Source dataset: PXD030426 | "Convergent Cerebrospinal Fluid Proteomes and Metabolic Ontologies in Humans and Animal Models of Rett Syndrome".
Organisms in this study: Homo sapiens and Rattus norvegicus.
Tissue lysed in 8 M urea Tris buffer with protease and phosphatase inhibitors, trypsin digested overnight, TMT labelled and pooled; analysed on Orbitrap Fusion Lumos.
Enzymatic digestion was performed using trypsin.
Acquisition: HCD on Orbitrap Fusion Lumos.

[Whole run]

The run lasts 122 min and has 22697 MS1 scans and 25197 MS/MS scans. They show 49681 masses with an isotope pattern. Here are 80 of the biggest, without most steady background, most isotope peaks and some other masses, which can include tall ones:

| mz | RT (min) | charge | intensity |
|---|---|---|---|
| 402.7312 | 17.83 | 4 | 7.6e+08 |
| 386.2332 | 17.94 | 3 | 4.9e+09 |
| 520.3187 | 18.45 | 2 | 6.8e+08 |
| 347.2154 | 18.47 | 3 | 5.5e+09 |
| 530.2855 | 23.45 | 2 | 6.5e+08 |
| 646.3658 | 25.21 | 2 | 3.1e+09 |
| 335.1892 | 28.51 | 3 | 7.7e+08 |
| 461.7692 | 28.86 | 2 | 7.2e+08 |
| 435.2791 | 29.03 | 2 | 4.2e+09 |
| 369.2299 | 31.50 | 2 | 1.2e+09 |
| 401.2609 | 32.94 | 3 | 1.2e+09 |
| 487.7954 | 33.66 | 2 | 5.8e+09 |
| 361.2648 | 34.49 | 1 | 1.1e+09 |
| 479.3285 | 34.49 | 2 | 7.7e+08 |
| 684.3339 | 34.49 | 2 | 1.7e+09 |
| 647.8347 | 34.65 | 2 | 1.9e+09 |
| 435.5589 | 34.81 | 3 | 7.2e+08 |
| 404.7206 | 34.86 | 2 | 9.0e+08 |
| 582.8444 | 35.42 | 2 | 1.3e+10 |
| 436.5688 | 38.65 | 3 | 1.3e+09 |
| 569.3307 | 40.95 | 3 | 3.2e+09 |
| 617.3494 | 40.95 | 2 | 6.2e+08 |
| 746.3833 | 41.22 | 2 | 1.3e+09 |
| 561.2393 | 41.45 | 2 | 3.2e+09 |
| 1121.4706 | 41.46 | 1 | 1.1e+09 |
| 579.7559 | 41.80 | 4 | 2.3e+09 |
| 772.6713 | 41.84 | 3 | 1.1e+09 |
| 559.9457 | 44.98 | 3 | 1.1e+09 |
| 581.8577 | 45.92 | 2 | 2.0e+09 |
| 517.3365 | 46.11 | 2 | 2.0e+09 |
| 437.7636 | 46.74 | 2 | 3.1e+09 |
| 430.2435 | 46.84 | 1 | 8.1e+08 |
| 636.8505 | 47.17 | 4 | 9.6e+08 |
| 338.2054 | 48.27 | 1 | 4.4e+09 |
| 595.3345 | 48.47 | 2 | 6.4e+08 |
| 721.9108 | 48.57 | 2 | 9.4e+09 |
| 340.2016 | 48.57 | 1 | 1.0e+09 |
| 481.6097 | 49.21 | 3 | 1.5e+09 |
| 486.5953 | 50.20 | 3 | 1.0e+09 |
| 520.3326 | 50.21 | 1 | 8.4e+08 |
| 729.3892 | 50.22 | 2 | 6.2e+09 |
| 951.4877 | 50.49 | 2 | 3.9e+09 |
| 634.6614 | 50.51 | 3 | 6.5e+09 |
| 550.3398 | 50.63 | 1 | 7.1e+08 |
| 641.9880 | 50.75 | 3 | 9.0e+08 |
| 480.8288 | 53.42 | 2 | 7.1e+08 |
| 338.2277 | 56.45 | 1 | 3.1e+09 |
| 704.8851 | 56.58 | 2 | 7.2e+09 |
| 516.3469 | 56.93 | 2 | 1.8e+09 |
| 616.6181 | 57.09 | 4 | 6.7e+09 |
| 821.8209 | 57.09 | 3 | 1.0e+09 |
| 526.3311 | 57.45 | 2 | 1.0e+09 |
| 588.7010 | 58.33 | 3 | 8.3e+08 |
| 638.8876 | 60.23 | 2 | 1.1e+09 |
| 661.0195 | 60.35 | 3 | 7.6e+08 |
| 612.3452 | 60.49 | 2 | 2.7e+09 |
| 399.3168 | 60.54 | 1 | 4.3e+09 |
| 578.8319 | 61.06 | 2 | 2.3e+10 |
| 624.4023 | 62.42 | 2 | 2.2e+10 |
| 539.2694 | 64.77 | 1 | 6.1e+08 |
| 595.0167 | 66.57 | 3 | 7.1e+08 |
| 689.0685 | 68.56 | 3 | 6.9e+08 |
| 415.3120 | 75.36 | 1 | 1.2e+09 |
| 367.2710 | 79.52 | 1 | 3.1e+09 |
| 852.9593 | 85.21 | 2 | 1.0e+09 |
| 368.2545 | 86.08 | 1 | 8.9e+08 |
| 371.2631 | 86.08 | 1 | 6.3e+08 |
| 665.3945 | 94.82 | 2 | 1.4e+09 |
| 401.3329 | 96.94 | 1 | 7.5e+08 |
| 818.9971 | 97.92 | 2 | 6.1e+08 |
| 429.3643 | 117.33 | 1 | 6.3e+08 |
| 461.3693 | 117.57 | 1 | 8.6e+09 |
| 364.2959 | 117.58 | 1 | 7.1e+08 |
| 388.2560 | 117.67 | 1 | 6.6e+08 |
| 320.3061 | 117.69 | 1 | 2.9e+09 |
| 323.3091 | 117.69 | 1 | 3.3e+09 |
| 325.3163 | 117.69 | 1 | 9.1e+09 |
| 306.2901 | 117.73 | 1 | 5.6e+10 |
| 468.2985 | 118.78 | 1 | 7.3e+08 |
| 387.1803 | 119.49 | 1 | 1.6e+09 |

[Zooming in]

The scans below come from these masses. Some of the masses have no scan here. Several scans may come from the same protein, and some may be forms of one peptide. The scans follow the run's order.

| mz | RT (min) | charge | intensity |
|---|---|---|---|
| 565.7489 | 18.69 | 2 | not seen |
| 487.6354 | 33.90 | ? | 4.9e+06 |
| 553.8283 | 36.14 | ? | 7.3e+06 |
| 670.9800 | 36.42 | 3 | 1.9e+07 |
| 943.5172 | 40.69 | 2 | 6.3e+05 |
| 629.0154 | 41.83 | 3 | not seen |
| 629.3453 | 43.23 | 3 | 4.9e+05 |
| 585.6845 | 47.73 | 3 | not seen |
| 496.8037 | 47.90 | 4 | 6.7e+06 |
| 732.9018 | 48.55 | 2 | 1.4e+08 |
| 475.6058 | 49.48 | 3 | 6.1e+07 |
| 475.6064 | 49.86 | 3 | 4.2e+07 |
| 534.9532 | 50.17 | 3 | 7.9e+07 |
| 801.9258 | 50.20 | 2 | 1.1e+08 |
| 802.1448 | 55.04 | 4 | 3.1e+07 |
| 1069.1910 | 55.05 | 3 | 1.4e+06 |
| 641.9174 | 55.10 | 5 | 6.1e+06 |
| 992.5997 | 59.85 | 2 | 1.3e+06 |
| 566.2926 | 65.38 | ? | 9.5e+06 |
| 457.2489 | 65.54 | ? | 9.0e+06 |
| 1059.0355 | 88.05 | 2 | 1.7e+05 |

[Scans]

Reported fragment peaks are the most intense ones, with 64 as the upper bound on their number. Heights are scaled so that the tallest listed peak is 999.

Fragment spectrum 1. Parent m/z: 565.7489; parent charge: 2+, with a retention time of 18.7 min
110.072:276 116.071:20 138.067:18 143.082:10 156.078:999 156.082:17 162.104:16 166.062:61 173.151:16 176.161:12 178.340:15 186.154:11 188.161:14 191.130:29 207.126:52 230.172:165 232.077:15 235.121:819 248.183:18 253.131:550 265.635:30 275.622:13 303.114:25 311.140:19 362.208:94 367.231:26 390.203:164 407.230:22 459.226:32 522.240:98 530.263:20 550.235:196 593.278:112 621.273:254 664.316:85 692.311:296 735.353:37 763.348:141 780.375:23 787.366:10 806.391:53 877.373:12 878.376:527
Best match: (+229.16)-C(+57.02)C(+57.02)AAADPH
P(correct): 99%
Protein: Albumin (ALB, P02768, Homo sapiens)
Peak annotations: 156.078 y1, 253.131 y2, 390.203 b1, 550.235 b2, 621.273 b3, 692.311 b4, 763.348 b5, 878.376 b6, 138.067 y1-H2O, 235.121 y2-H2O, 362.208 a1, 522.240 a2, 593.278 a3, 664.316 a4, 735.353 a5, 143.082 internal AA, 232.077 internal C(+57.02)A, 303.114 internal C(+57.02)AA, 110.072 imm H, 230.172 whole tag

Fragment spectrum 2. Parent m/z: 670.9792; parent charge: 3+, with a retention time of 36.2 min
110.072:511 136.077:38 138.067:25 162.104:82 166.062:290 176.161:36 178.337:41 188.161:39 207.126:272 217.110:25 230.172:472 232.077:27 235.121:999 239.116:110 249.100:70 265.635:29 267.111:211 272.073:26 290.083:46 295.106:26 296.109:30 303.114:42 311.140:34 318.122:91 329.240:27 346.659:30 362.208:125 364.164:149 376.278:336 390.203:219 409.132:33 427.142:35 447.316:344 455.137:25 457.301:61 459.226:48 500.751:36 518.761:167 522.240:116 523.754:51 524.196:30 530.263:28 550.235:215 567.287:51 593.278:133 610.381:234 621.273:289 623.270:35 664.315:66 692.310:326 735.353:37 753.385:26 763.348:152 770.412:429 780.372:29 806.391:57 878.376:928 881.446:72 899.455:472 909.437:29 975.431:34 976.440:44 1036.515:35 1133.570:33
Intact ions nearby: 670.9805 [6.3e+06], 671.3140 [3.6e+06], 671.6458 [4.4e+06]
Compared with scan 1, this peptide measures about 880.43 Da heavier. Shared peaks include that scan's b1, b2, b3, b4, b5 and b6. Shifted by that mass: scan 1's y1 to 1036.515 (y6 here), y2 to 1133.570 (y7 here).
Best match: (+229.16)-C(+57.02)C(+57.02)AAADPHEC(+57.02)YAK(+229.16)
P(correct): 99%
Protein: Albumin (ALB, P02768, Homo sapiens)
Peak annotations: 376.278 y1, 447.316 y2, 610.381 y3, 770.412 y4, 899.455 y5, 1036.515 y6, 518.761 y6²⁺, 1133.570 y7, 567.287 y7²⁺, 390.203 b1, 550.235 b2, 621.273 b3, 692.310 b4, 763.348 b5, 878.376 b6, 975.431 b7, 753.385 y4-NH3, 881.446 y5-H2O, 362.208 a1, 522.240 a2, 593.278 a3, 664.315 a4, 735.353 a5, 207.126 internal PH-CO, 232.077 internal C(+57.02)A, 235.121 internal PH, 239.116 internal HE-CO, 249.100 internal HE-H2O, 267.111 internal HE, 272.073 internal EC(+57.02)-H2O, 290.083 internal EC(+57.02), 303.114 internal C(+57.02)AA, 364.164 internal PHE, 409.132 internal HEC(+57.02)-H2O, 427.142 internal HEC(+57.02), 524.196 internal PHEC(+57.02), 110.072 imm H, 136.077 imm Y, 230.172 whole tag

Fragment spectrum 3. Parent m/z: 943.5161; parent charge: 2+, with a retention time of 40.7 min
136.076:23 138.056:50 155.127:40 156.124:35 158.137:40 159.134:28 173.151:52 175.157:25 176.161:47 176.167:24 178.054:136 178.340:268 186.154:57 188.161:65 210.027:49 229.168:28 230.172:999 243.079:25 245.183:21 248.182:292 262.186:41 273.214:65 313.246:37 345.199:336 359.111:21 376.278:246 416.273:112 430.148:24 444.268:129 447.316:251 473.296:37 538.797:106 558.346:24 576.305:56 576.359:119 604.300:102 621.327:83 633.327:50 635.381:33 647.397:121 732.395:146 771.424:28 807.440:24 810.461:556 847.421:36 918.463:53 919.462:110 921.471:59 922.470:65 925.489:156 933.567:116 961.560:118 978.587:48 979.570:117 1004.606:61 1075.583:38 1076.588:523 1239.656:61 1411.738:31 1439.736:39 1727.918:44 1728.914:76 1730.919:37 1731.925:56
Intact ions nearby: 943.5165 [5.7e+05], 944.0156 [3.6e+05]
Best match: (+229.16)-DVC(+57.02)K(+229.16)N(+0.98)YAEAK(+229.16)
P(correct): 99%
Protein: Albumin (ALB, P02768, Homo sapiens)
Peak annotations: 376.278 y1, 447.316 y2, 576.359 y3, 647.397 y4, 810.461 y5, 925.489 y6, 771.424 y9²⁺, 345.199 b1, 444.268 b2, 604.300 b3, 961.560 b4, 1076.588 b5, 538.797 b5²⁺, 1239.656 b6, 1439.736 b8, 558.346 y3-H2O, 416.273 a2, 576.305 a3, 933.567 a4, 1411.738 a8, 473.296 internal K(+229.16)N(+0.98), 633.327 internal C(+57.02)K(+229.16)N(+0.98), 732.395 internal VC(+57.02)K(+229.16)N(+0.98), 136.076 imm Y, 230.172 whole tag

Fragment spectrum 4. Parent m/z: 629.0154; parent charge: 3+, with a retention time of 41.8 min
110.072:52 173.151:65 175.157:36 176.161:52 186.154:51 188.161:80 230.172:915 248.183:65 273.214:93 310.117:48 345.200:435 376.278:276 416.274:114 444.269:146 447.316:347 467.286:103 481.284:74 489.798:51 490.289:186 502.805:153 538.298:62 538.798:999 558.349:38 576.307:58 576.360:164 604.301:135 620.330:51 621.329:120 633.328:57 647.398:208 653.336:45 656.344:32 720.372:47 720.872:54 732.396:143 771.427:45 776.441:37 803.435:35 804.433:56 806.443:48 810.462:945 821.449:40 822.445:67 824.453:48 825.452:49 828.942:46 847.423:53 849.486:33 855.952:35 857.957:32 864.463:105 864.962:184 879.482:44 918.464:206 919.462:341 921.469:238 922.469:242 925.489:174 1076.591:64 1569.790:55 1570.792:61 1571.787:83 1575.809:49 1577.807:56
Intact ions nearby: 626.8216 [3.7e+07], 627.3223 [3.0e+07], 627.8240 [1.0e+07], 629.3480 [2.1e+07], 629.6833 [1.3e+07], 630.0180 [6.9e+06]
Compared with scan 3, this peptide measures about 0.99 Da lighter. Shared peaks include that scan's b1, b2, b3, y1, y2, y3, y4 and y5.
Best match: (+229.16)-DVC(+57.02)K(+229.16)NYAEAK(+229.16)
P(correct): 90%
Protein: Albumin (ALB, P02768, Homo sapiens)
Peak annotations: 376.278 y1, 447.316 y2, 576.360 y3, 647.398 y4, 810.462 y5, 345.200 b1, 444.269 b2, 604.301 b3, 481.284 b4²⁺, 558.349 y3-H2O, 416.274 a2, 576.307 a3, 230.172 whole tag

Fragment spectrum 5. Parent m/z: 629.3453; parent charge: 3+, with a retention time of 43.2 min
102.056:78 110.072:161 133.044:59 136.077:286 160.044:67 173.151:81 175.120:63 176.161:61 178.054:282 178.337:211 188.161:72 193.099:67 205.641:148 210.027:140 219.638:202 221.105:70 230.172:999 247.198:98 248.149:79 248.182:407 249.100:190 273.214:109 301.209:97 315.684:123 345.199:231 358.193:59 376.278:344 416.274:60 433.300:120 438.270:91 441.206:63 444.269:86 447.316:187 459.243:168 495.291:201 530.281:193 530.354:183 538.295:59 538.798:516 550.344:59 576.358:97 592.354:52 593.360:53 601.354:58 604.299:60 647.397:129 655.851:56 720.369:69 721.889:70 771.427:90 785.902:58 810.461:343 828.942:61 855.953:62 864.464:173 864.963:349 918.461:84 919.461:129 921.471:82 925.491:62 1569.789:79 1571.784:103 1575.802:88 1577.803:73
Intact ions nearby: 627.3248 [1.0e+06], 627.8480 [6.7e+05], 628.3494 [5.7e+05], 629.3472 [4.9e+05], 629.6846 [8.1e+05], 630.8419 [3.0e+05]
Same neutral mass as scan 3, at another charge, but 2 min later. The peaks in common include that scan's b5²⁺, y1, y2, y3, y4, y5, y6 and y9²⁺.
Best match: (+229.16)-DVC(+57.02)K(+229.16)N(+0.98)YAEAK(+229.16)
P(correct): 99%
Protein: Albumin (ALB, P02768, Homo sapiens)
Peak annotations: 376.278 y1, 447.316 y2, 576.358 y3, 647.397 y4, 810.461 y5, 925.491 y6, 721.889 y8²⁺, 771.427 y9²⁺, 345.199 b1, 444.269 b2, 604.299 b3, 538.798 b5²⁺, 655.851 b7²⁺, 720.369 b8²⁺, 530.281 b5-NH3²⁺, 416.274 a2, 102.056 imm E, 133.044 imm C(cam), 136.077 imm Y, 230.172 whole tag

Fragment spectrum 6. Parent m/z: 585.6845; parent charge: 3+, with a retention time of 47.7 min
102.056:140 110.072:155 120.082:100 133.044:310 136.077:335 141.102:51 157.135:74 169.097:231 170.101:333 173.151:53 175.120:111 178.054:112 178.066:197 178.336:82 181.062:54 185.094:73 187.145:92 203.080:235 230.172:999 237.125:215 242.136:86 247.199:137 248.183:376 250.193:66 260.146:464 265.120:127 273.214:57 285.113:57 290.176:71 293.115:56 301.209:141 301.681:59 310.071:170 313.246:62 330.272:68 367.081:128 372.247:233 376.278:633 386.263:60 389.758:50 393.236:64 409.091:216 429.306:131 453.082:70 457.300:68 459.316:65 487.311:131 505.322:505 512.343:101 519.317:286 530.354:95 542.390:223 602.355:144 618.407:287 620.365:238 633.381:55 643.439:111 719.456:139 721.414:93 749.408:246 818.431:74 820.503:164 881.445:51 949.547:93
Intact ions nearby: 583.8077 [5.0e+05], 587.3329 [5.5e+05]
Best match: LAK(+229.16)TYETTLEK(+229.16)
P(correct): 90%
Protein: Albumin (ALB, P02768, Homo sapiens)
Peak annotations: 376.278 y1, 505.322 y2, 618.407 y3, 719.456 y4, 820.503 y5, 949.547 y6, 542.390 b3, 643.439 b4, 487.311 y2-H2O, 157.135 a2, 512.343 internal AK(+229.16)T-H2O, 530.354 internal AK(+229.16)T, 102.056 imm E, 136.077 imm Y, 230.172 whole tag

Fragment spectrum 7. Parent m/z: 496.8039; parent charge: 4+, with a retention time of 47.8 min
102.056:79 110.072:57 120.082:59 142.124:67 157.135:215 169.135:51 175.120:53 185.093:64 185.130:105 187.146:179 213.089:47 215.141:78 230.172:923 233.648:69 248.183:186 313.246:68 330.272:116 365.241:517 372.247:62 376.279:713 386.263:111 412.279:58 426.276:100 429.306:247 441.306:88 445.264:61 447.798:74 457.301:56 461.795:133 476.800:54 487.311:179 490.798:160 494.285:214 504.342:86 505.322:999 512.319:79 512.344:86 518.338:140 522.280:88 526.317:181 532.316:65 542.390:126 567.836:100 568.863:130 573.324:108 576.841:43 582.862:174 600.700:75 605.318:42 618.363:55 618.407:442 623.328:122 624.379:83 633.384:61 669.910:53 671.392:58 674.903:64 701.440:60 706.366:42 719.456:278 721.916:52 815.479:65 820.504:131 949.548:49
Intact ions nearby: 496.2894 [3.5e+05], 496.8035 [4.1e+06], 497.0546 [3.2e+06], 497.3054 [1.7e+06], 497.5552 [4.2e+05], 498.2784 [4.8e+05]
Compared with scan 6, this peptide measures about 229.15 Da heavier. Recurring here: scan 6's y1, y2, y3, y4, y5 and y6.
Best match: (+229.16)-LAK(+229.16)TYETTLEK(+229.16)
P(correct): 99%
Protein: Albumin (ALB, P02768, Homo sapiens)
Peak annotations: 376.279 y1, 505.322 y2, 618.407 y3, 719.456 y4, 820.504 y5, 949.548 y6, 518.338 b5²⁺, 582.862 b6²⁺, 633.384 b7²⁺, 487.311 y2-H2O, 701.440 y4-H2O, 624.379 b7-H2O²⁺, 674.903 b8-H2O²⁺, 102.056 imm E, 230.172 whole tag

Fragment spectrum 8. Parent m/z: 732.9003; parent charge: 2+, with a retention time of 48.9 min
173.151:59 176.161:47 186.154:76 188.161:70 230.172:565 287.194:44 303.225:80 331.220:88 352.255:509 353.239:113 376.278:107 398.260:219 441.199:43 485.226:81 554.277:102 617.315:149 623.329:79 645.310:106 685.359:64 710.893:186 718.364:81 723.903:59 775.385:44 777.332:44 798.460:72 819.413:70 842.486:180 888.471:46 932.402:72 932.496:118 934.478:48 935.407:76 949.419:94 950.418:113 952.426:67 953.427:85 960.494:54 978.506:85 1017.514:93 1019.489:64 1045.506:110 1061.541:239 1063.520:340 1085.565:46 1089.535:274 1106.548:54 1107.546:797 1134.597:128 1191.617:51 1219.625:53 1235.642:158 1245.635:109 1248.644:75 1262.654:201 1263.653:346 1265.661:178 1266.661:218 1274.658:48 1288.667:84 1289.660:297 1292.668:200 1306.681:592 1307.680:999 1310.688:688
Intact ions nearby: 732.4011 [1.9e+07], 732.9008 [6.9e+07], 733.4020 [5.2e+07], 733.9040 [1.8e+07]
Best match: (+229.16)-TYETTLEK(+229.16) and a sodium ion in place of a proton (+21.982 Da), position not fixed by the fragments
P(correct): 30%
Protein: Albumin (ALB, P02768, Homo sapiens), if the peptide is right
Peak annotations: 376.278 y1, 1134.597 y7, 331.220 b1, 645.310 b3, 960.494 b6, 1089.535 b7, 303.225 a1, 617.315 a3, 932.496 a6, 1061.541 a7, 723.903 p-H2O²⁺, 230.172 whole tag

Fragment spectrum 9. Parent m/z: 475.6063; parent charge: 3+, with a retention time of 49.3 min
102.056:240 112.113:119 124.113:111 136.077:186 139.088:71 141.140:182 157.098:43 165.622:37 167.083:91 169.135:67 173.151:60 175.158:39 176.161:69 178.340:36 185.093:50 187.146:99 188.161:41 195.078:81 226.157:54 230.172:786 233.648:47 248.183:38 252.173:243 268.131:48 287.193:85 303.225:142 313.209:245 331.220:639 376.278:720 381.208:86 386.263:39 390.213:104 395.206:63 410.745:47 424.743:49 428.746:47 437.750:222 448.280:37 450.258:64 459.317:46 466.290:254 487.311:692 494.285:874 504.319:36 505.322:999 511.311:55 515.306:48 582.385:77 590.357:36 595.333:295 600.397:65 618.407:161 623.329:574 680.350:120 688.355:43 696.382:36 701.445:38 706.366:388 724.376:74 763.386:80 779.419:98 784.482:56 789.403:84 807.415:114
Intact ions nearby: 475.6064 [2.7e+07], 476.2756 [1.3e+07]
Best match: (+229.16)-TYETT(-18.01)LEK(+229.16)
P(correct): 50%
Other possibilities: (+229.16)-TYET(-18.01)TLEK(+229.16) [40%]
Too few site-determining ions to place the modification firmly.
Protein: Albumin (ALB, P02768, Homo sapiens)
Peak annotations, taking the likeliest candidate: 376.278 y1, 505.322 y2, 618.407 y3, 701.445 y4, 331.220 b1, 494.285 b2, 623.329 b3, 724.376 b4, 807.415 b5, 487.311 y2-H2O, 600.397 y3-H2O, 784.482 y5-H2O, 706.366 b4-H2O, 789.403 b5-H2O, 303.225 a1, 466.290 a2, 595.333 a3, 696.382 a4, 779.419 a5, 157.098 internal TT(-18.01)-CO, 167.083 internal TT(-18.01)-H2O, 185.093 internal TT(-18.01), 102.056 imm E, 136.077 imm Y, 230.172 whole tag

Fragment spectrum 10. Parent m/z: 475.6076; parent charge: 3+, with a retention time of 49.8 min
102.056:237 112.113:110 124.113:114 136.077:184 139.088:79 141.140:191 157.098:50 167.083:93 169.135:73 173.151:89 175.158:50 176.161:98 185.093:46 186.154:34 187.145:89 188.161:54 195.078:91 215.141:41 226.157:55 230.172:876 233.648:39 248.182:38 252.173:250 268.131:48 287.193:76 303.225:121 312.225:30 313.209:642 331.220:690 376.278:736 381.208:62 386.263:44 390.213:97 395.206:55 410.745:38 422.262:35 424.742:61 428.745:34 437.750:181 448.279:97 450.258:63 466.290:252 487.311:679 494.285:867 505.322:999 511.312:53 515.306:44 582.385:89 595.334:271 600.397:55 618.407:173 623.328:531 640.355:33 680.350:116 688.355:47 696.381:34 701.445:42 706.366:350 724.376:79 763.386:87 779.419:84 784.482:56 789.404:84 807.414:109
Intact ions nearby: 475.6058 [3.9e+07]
Against scan 6, this peptide measures about 330.23 Da lighter. The peaks in common include scan 6's y1, y2 and y3.
Best match: (+229.16)-TYETT(-18.01)LEK(+229.16)
P(correct): 60%
Other possibilities: (+229.16)-TYET(-18.01)TLEK(+229.16) [30%]
Too few site-determining ions to place the modification firmly.
Protein: Albumin (ALB, P02768, Homo sapiens)
Peak annotations, taking the likeliest candidate: 376.278 y1, 505.322 y2, 618.407 y3, 701.445 y4, 331.220 b1, 494.285 b2, 623.328 b3, 724.376 b4, 807.414 b5, 487.311 y2-H2O, 600.397 y3-H2O, 784.482 y5-H2O, 706.366 b4-H2O, 789.404 b5-H2O, 303.225 a1, 466.290 a2, 595.334 a3, 696.381 a4, 779.419 a5, 157.098 internal TT(-18.01)-CO, 167.083 internal TT(-18.01)-H2O, 185.093 internal TT(-18.01), 102.056 imm E, 136.077 imm Y, 230.172 whole tag

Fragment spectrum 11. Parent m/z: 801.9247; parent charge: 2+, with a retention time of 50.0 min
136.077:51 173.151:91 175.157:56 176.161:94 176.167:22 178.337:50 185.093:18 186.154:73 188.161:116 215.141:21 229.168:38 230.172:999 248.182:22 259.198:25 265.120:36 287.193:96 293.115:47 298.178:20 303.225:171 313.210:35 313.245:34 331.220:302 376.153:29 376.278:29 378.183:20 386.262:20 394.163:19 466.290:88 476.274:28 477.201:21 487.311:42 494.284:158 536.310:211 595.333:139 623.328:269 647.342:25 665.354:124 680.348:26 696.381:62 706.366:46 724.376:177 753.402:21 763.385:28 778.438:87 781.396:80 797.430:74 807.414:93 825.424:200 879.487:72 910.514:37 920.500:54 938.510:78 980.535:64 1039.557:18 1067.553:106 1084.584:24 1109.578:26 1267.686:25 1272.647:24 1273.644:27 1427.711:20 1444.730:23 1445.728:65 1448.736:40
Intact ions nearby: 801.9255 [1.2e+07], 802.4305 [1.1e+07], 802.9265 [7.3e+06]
Best match: (+229.16)-TYETTLEK(+229.16)C(+57.02)
P(correct): 99%
Protein: Albumin (ALB, P02768, Homo sapiens)
Peak annotations: 536.310 y2, 665.354 y3, 778.438 y4, 879.487 y5, 980.535 y6, 1109.578 y7, 1272.647 y8, 331.220 b1, 494.284 b2, 623.328 b3, 724.376 b4, 825.424 b5, 938.510 b6, 1067.553 b7, 647.342 y3-H2O, 476.274 b2-H2O, 706.366 b4-H2O, 807.414 b5-H2O, 920.500 b6-H2O, 303.225 a1, 466.290 a2, 595.333 a3, 696.381 a4, 797.430 a5, 910.514 a6, 1039.557 a7, 215.141 internal TL, 265.120 internal YE-CO, 293.115 internal YE, 376.153 internal YET-H2O, 394.163 internal YET, 487.311 internal EK(+229.16), 136.077 imm Y, 230.172 whole tag, 1273.644 y8 M+1

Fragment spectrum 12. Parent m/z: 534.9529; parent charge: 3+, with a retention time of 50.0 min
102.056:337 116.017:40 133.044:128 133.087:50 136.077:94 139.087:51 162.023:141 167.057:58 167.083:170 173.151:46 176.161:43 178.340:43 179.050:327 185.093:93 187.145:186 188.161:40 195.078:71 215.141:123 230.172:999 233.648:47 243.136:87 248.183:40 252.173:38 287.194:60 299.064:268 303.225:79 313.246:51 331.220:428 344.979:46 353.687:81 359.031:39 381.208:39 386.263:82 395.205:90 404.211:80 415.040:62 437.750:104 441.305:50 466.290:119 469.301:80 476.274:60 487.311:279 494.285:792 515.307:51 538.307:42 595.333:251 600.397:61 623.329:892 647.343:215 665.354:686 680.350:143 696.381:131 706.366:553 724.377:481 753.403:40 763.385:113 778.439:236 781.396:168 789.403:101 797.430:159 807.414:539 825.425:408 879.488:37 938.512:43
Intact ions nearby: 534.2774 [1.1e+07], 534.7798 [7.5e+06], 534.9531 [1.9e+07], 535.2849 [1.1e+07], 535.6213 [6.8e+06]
The same neutral mass as scan 11, at another charge and at about the same time. Recurring here: scan 11's b2, b3, b4, b5, b6, y3, y4 and y5.
Best match: (+229.16)-TYETTLEK(+229.16)C(+57.02)
P(correct): 99%
Protein: Albumin (ALB, P02768, Homo sapiens)
Peak annotations: 179.050 y1, 665.354 y3, 778.439 y4, 879.488 y5, 331.220 b1, 494.285 b2, 623.329 b3, 724.377 b4, 825.425 b5, 938.512 b6, 647.343 y3-H2O, 381.208 y4-NH3²⁺, 476.274 b2-H2O, 706.366 b4-H2O, 807.414 b5-H2O, 303.225 a1, 466.290 a2, 595.333 a3, 696.381 a4, 797.430 a5, 187.145 internal TL-CO, 215.141 internal TL, 243.136 internal LE, 469.301 internal EK(+229.16)-H2O, 487.311 internal EK(+229.16), 600.397 internal LEK(+229.16), 102.056 imm E, 133.044 imm C(cam), 136.077 imm Y, 230.172 whole tag

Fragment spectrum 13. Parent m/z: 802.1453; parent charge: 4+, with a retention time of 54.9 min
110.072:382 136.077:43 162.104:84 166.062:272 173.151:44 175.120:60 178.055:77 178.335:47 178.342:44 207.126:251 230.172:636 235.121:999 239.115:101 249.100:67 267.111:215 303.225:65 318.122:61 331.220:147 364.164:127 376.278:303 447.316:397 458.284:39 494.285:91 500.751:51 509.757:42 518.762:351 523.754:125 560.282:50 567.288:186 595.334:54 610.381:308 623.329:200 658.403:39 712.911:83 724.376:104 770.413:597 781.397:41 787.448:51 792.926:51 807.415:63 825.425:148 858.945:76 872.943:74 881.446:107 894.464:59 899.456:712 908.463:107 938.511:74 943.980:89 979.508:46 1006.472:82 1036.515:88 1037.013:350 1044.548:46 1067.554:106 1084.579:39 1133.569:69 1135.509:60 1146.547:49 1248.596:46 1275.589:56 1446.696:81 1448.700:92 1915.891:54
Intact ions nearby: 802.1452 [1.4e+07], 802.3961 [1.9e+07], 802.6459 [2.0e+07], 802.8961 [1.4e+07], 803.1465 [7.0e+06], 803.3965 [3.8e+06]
Relative to scan 2, the neutral mass is about 1194.64 Da heavier. Recurring here: scan 2's y2, y3, y4, y5, y6, y6²⁺, y7 and y7²⁺.
Best match: (+229.16)-TYETTLEK(+229.16)C(+57.02)C(+57.02)AAADPHEC(+57.02)YAK(+229.16)
P(correct): 99%
Protein: Albumin (ALB, P02768, Homo sapiens)
Peak annotations: 376.278 y1, 447.316 y2, 610.381 y3, 770.413 y4, 899.456 y5, 1036.515 y6, 518.762 y6²⁺, 1133.569 y7, 567.288 y7²⁺, 1248.596 y8, 331.220 b1, 494.285 b2, 623.329 b3, 724.376 b4, 825.425 b5, 938.511 b6, 1067.554 b7, 712.911 b8²⁺, 792.926 b9²⁺, 872.943 b10²⁺, 908.463 b11²⁺, 943.980 b12²⁺, 979.508 b13²⁺, 1037.013 b14²⁺, 881.446 y5-H2O, 509.757 y6-H2O²⁺, 807.415 b5-H2O, 303.225 a1, 595.334 a3, 207.126 internal PH-CO, 235.121 internal PH, 239.115 internal HE-CO, 249.100 internal HE-H2O, 267.111 internal HE, 364.164 internal PHE, 110.072 imm H, 136.077 imm Y, 230.172 whole tag

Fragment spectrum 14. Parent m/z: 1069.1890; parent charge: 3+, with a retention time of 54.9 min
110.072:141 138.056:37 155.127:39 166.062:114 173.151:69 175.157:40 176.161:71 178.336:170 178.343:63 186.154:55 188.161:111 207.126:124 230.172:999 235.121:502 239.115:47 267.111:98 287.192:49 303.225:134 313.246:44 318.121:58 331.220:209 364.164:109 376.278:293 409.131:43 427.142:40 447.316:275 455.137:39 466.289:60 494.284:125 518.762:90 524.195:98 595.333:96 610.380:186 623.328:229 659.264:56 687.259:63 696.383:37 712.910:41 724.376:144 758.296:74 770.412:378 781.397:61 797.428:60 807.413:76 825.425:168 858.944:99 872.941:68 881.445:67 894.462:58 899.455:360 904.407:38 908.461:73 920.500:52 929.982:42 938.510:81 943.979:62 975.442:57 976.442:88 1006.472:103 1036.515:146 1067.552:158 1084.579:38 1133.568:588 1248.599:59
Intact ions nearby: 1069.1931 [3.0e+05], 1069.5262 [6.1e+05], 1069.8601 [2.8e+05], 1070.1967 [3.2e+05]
Same neutral mass as scan 13, in a different charge state and at about the same time. The peaks in common include scan 13's y2, y3, y4, y5, y6, y6²⁺, y7 and y8.
Best match: (+229.16)-TYETTLEK(+229.16)C(+57.02)C(+57.02)AAADPHEC(+57.02)YAK(+229.16)
P(correct): 99%
Protein: Albumin (ALB, P02768, Homo sapiens)
Peak annotations: 376.278 y1, 447.316 y2, 610.380 y3, 770.412 y4, 899.455 y5, 1036.515 y6, 518.762 y6²⁺, 1133.568 y7, 1248.599 y8, 331.220 b1, 494.284 b2, 623.328 b3, 724.376 b4, 825.425 b5, 938.510 b6, 1067.552 b7, 712.910 b8²⁺, 872.941 b10²⁺, 908.461 b11²⁺, 943.979 b12²⁺, 881.445 y5-H2O, 807.413 b5-H2O, 920.500 b6-H2O, 303.225 a1, 466.289 a2, 595.333 a3, 696.383 a4, 797.428 a5, 207.126 internal PH-CO, 235.121 internal PH, 239.115 internal HE-CO, 267.111 internal HE, 364.164 internal PHE, 409.131 internal HEC(+57.02)-H2O, 427.142 internal HEC(+57.02), 524.195 internal PHEC(+57.02), 687.259 internal PHEC(+57.02)Y, 758.296 internal PHEC(+57.02)YA, 110.072 imm H, 230.172 whole tag

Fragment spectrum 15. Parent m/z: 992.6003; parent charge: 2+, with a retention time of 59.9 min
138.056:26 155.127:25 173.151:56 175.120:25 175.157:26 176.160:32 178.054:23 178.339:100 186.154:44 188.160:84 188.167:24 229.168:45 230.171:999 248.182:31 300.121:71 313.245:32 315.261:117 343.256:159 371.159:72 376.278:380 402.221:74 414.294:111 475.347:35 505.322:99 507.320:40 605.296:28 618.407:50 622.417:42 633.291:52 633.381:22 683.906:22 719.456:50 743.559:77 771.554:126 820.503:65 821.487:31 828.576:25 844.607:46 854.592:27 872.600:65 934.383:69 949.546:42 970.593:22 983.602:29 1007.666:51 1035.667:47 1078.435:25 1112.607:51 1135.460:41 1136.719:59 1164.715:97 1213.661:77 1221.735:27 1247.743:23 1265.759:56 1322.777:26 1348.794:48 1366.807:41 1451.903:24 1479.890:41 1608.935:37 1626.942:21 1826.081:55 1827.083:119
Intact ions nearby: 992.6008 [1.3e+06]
The same neutral mass as scan 7, at another charge, but 12 min later. The peaks in common include that scan's b7²⁺, y1, y2, y3, y4, y5 and y6.
Best match: (+229.16)-LAK(+229.16)TYETTLEK(+229.16)
P(correct): 99%
Protein: Albumin (ALB, P02768, Homo sapiens)
Peak annotations: 376.278 y1, 505.322 y2, 618.407 y3, 719.456 y4, 820.503 y5, 949.546 y6, 1112.607 y7, 1213.661 y8, 821.487 y10²⁺, 343.256 b1, 414.294 b2, 771.554 b3, 872.600 b4, 1035.667 b5, 1164.715 b6, 1265.759 b7, 633.381 b7²⁺, 1366.807 b8, 683.906 b8²⁺, 1479.890 b9, 1608.935 b10, 854.592 b4-H2O, 1247.743 b7-H2O, 1348.794 b8-H2O, 315.261 a1, 743.559 a3, 844.607 a4, 1007.666 a5, 1136.719 a6, 1451.903 a9, 983.602 p-H2O²⁺, 230.171 whole tag

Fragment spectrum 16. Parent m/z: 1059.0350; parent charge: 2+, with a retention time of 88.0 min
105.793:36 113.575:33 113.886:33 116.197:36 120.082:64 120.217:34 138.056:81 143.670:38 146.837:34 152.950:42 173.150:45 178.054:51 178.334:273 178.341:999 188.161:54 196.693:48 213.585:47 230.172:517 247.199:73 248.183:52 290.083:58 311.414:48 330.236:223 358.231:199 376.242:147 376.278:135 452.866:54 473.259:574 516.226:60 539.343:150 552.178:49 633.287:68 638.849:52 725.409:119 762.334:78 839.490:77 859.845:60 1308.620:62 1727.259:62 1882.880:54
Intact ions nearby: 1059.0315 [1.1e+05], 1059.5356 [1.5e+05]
Best match: (+229.16)-QN(+0.98)C(+57.02)ELFEQLGEYK(+229.16)
P(correct): 99%
Protein: Albumin (ALB, P02768, Homo sapiens)
Peak annotations: 376.278 y1, 539.343 y2, 725.409 y4, 358.231 b1, 473.259 b2, 633.287 b3, 762.334 b4, 330.236 a1, 120.082 imm F, 230.172 whole tag

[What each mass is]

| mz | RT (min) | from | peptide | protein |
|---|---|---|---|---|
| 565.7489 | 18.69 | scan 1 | (+229.16)-C(+57.02)C(+57.02)AAADPH | ALB |
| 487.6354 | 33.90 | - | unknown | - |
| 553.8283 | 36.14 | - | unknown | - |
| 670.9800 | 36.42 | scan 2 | (+229.16)-C(+57.02)C(+57.02)AAADPHEC(+57.02)YAK(+229.16) | ALB |
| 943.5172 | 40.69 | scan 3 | (+229.16)-DVC(+57.02)K(+229.16)N(+0.98)YAEAK(+229.16) | ALB |
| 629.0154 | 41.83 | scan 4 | (+229.16)-DVC(+57.02)K(+229.16)NYAEAK(+229.16) | ALB |
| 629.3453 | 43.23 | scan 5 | (+229.16)-DVC(+57.02)K(+229.16)N(+0.98)YAEAK(+229.16) | ALB |
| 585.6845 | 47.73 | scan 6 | LAK(+229.16)TYETTLEK(+229.16) | ALB |
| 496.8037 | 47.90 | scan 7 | (+229.16)-LAK(+229.16)TYETTLEK(+229.16) | ALB |
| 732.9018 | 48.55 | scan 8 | (+229.16)-TYETTLEK(+229.16) with a sodium ion in place of a proton (+21.982 Da); the site is not settled (only a guess) | ALB, if the peptide is right |
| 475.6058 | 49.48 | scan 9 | (+229.16)-TYETT(-18.01)LEK(+229.16) (site uncertain) | ALB |
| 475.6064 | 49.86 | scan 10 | (+229.16)-TYETT(-18.01)LEK(+229.16) (site uncertain) | ALB |
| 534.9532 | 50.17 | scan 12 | (+229.16)-TYETTLEK(+229.16)C(+57.02) | ALB |
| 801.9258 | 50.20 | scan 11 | (+229.16)-TYETTLEK(+229.16)C(+57.02) | ALB |
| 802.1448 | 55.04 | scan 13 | (+229.16)-TYETTLEK(+229.16)C(+57.02)C(+57.02)AAADPHEC(+57.02)YAK(+229.16) | ALB |
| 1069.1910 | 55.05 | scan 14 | (+229.16)-TYETTLEK(+229.16)C(+57.02)C(+57.02)AAADPHEC(+57.02)YAK(+229.16) | ALB |
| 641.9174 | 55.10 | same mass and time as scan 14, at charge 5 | (+229.16)-TYETTLEK(+229.16)C(+57.02)C(+57.02)AAADPHEC(+57.02)YAK(+229.16) | ALB |
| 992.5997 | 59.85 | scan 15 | (+229.16)-LAK(+229.16)TYETTLEK(+229.16) | ALB |
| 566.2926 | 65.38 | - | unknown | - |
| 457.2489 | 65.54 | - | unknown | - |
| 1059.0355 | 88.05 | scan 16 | (+229.16)-QN(+0.98)C(+57.02)ELFEQLGEYK(+229.16) | ALB |

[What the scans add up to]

- Scans 1, 2, 3, 4, 5, 6, 7, 9, 10, 11, 12, 13, 14, 15 and 16: 8 peptides of Albumin (ALB, P02768, Homo sapiens). These scans cover residues 338-347, 373-396 and 414-426 of its 609 residues. Scan 8 may belong here too.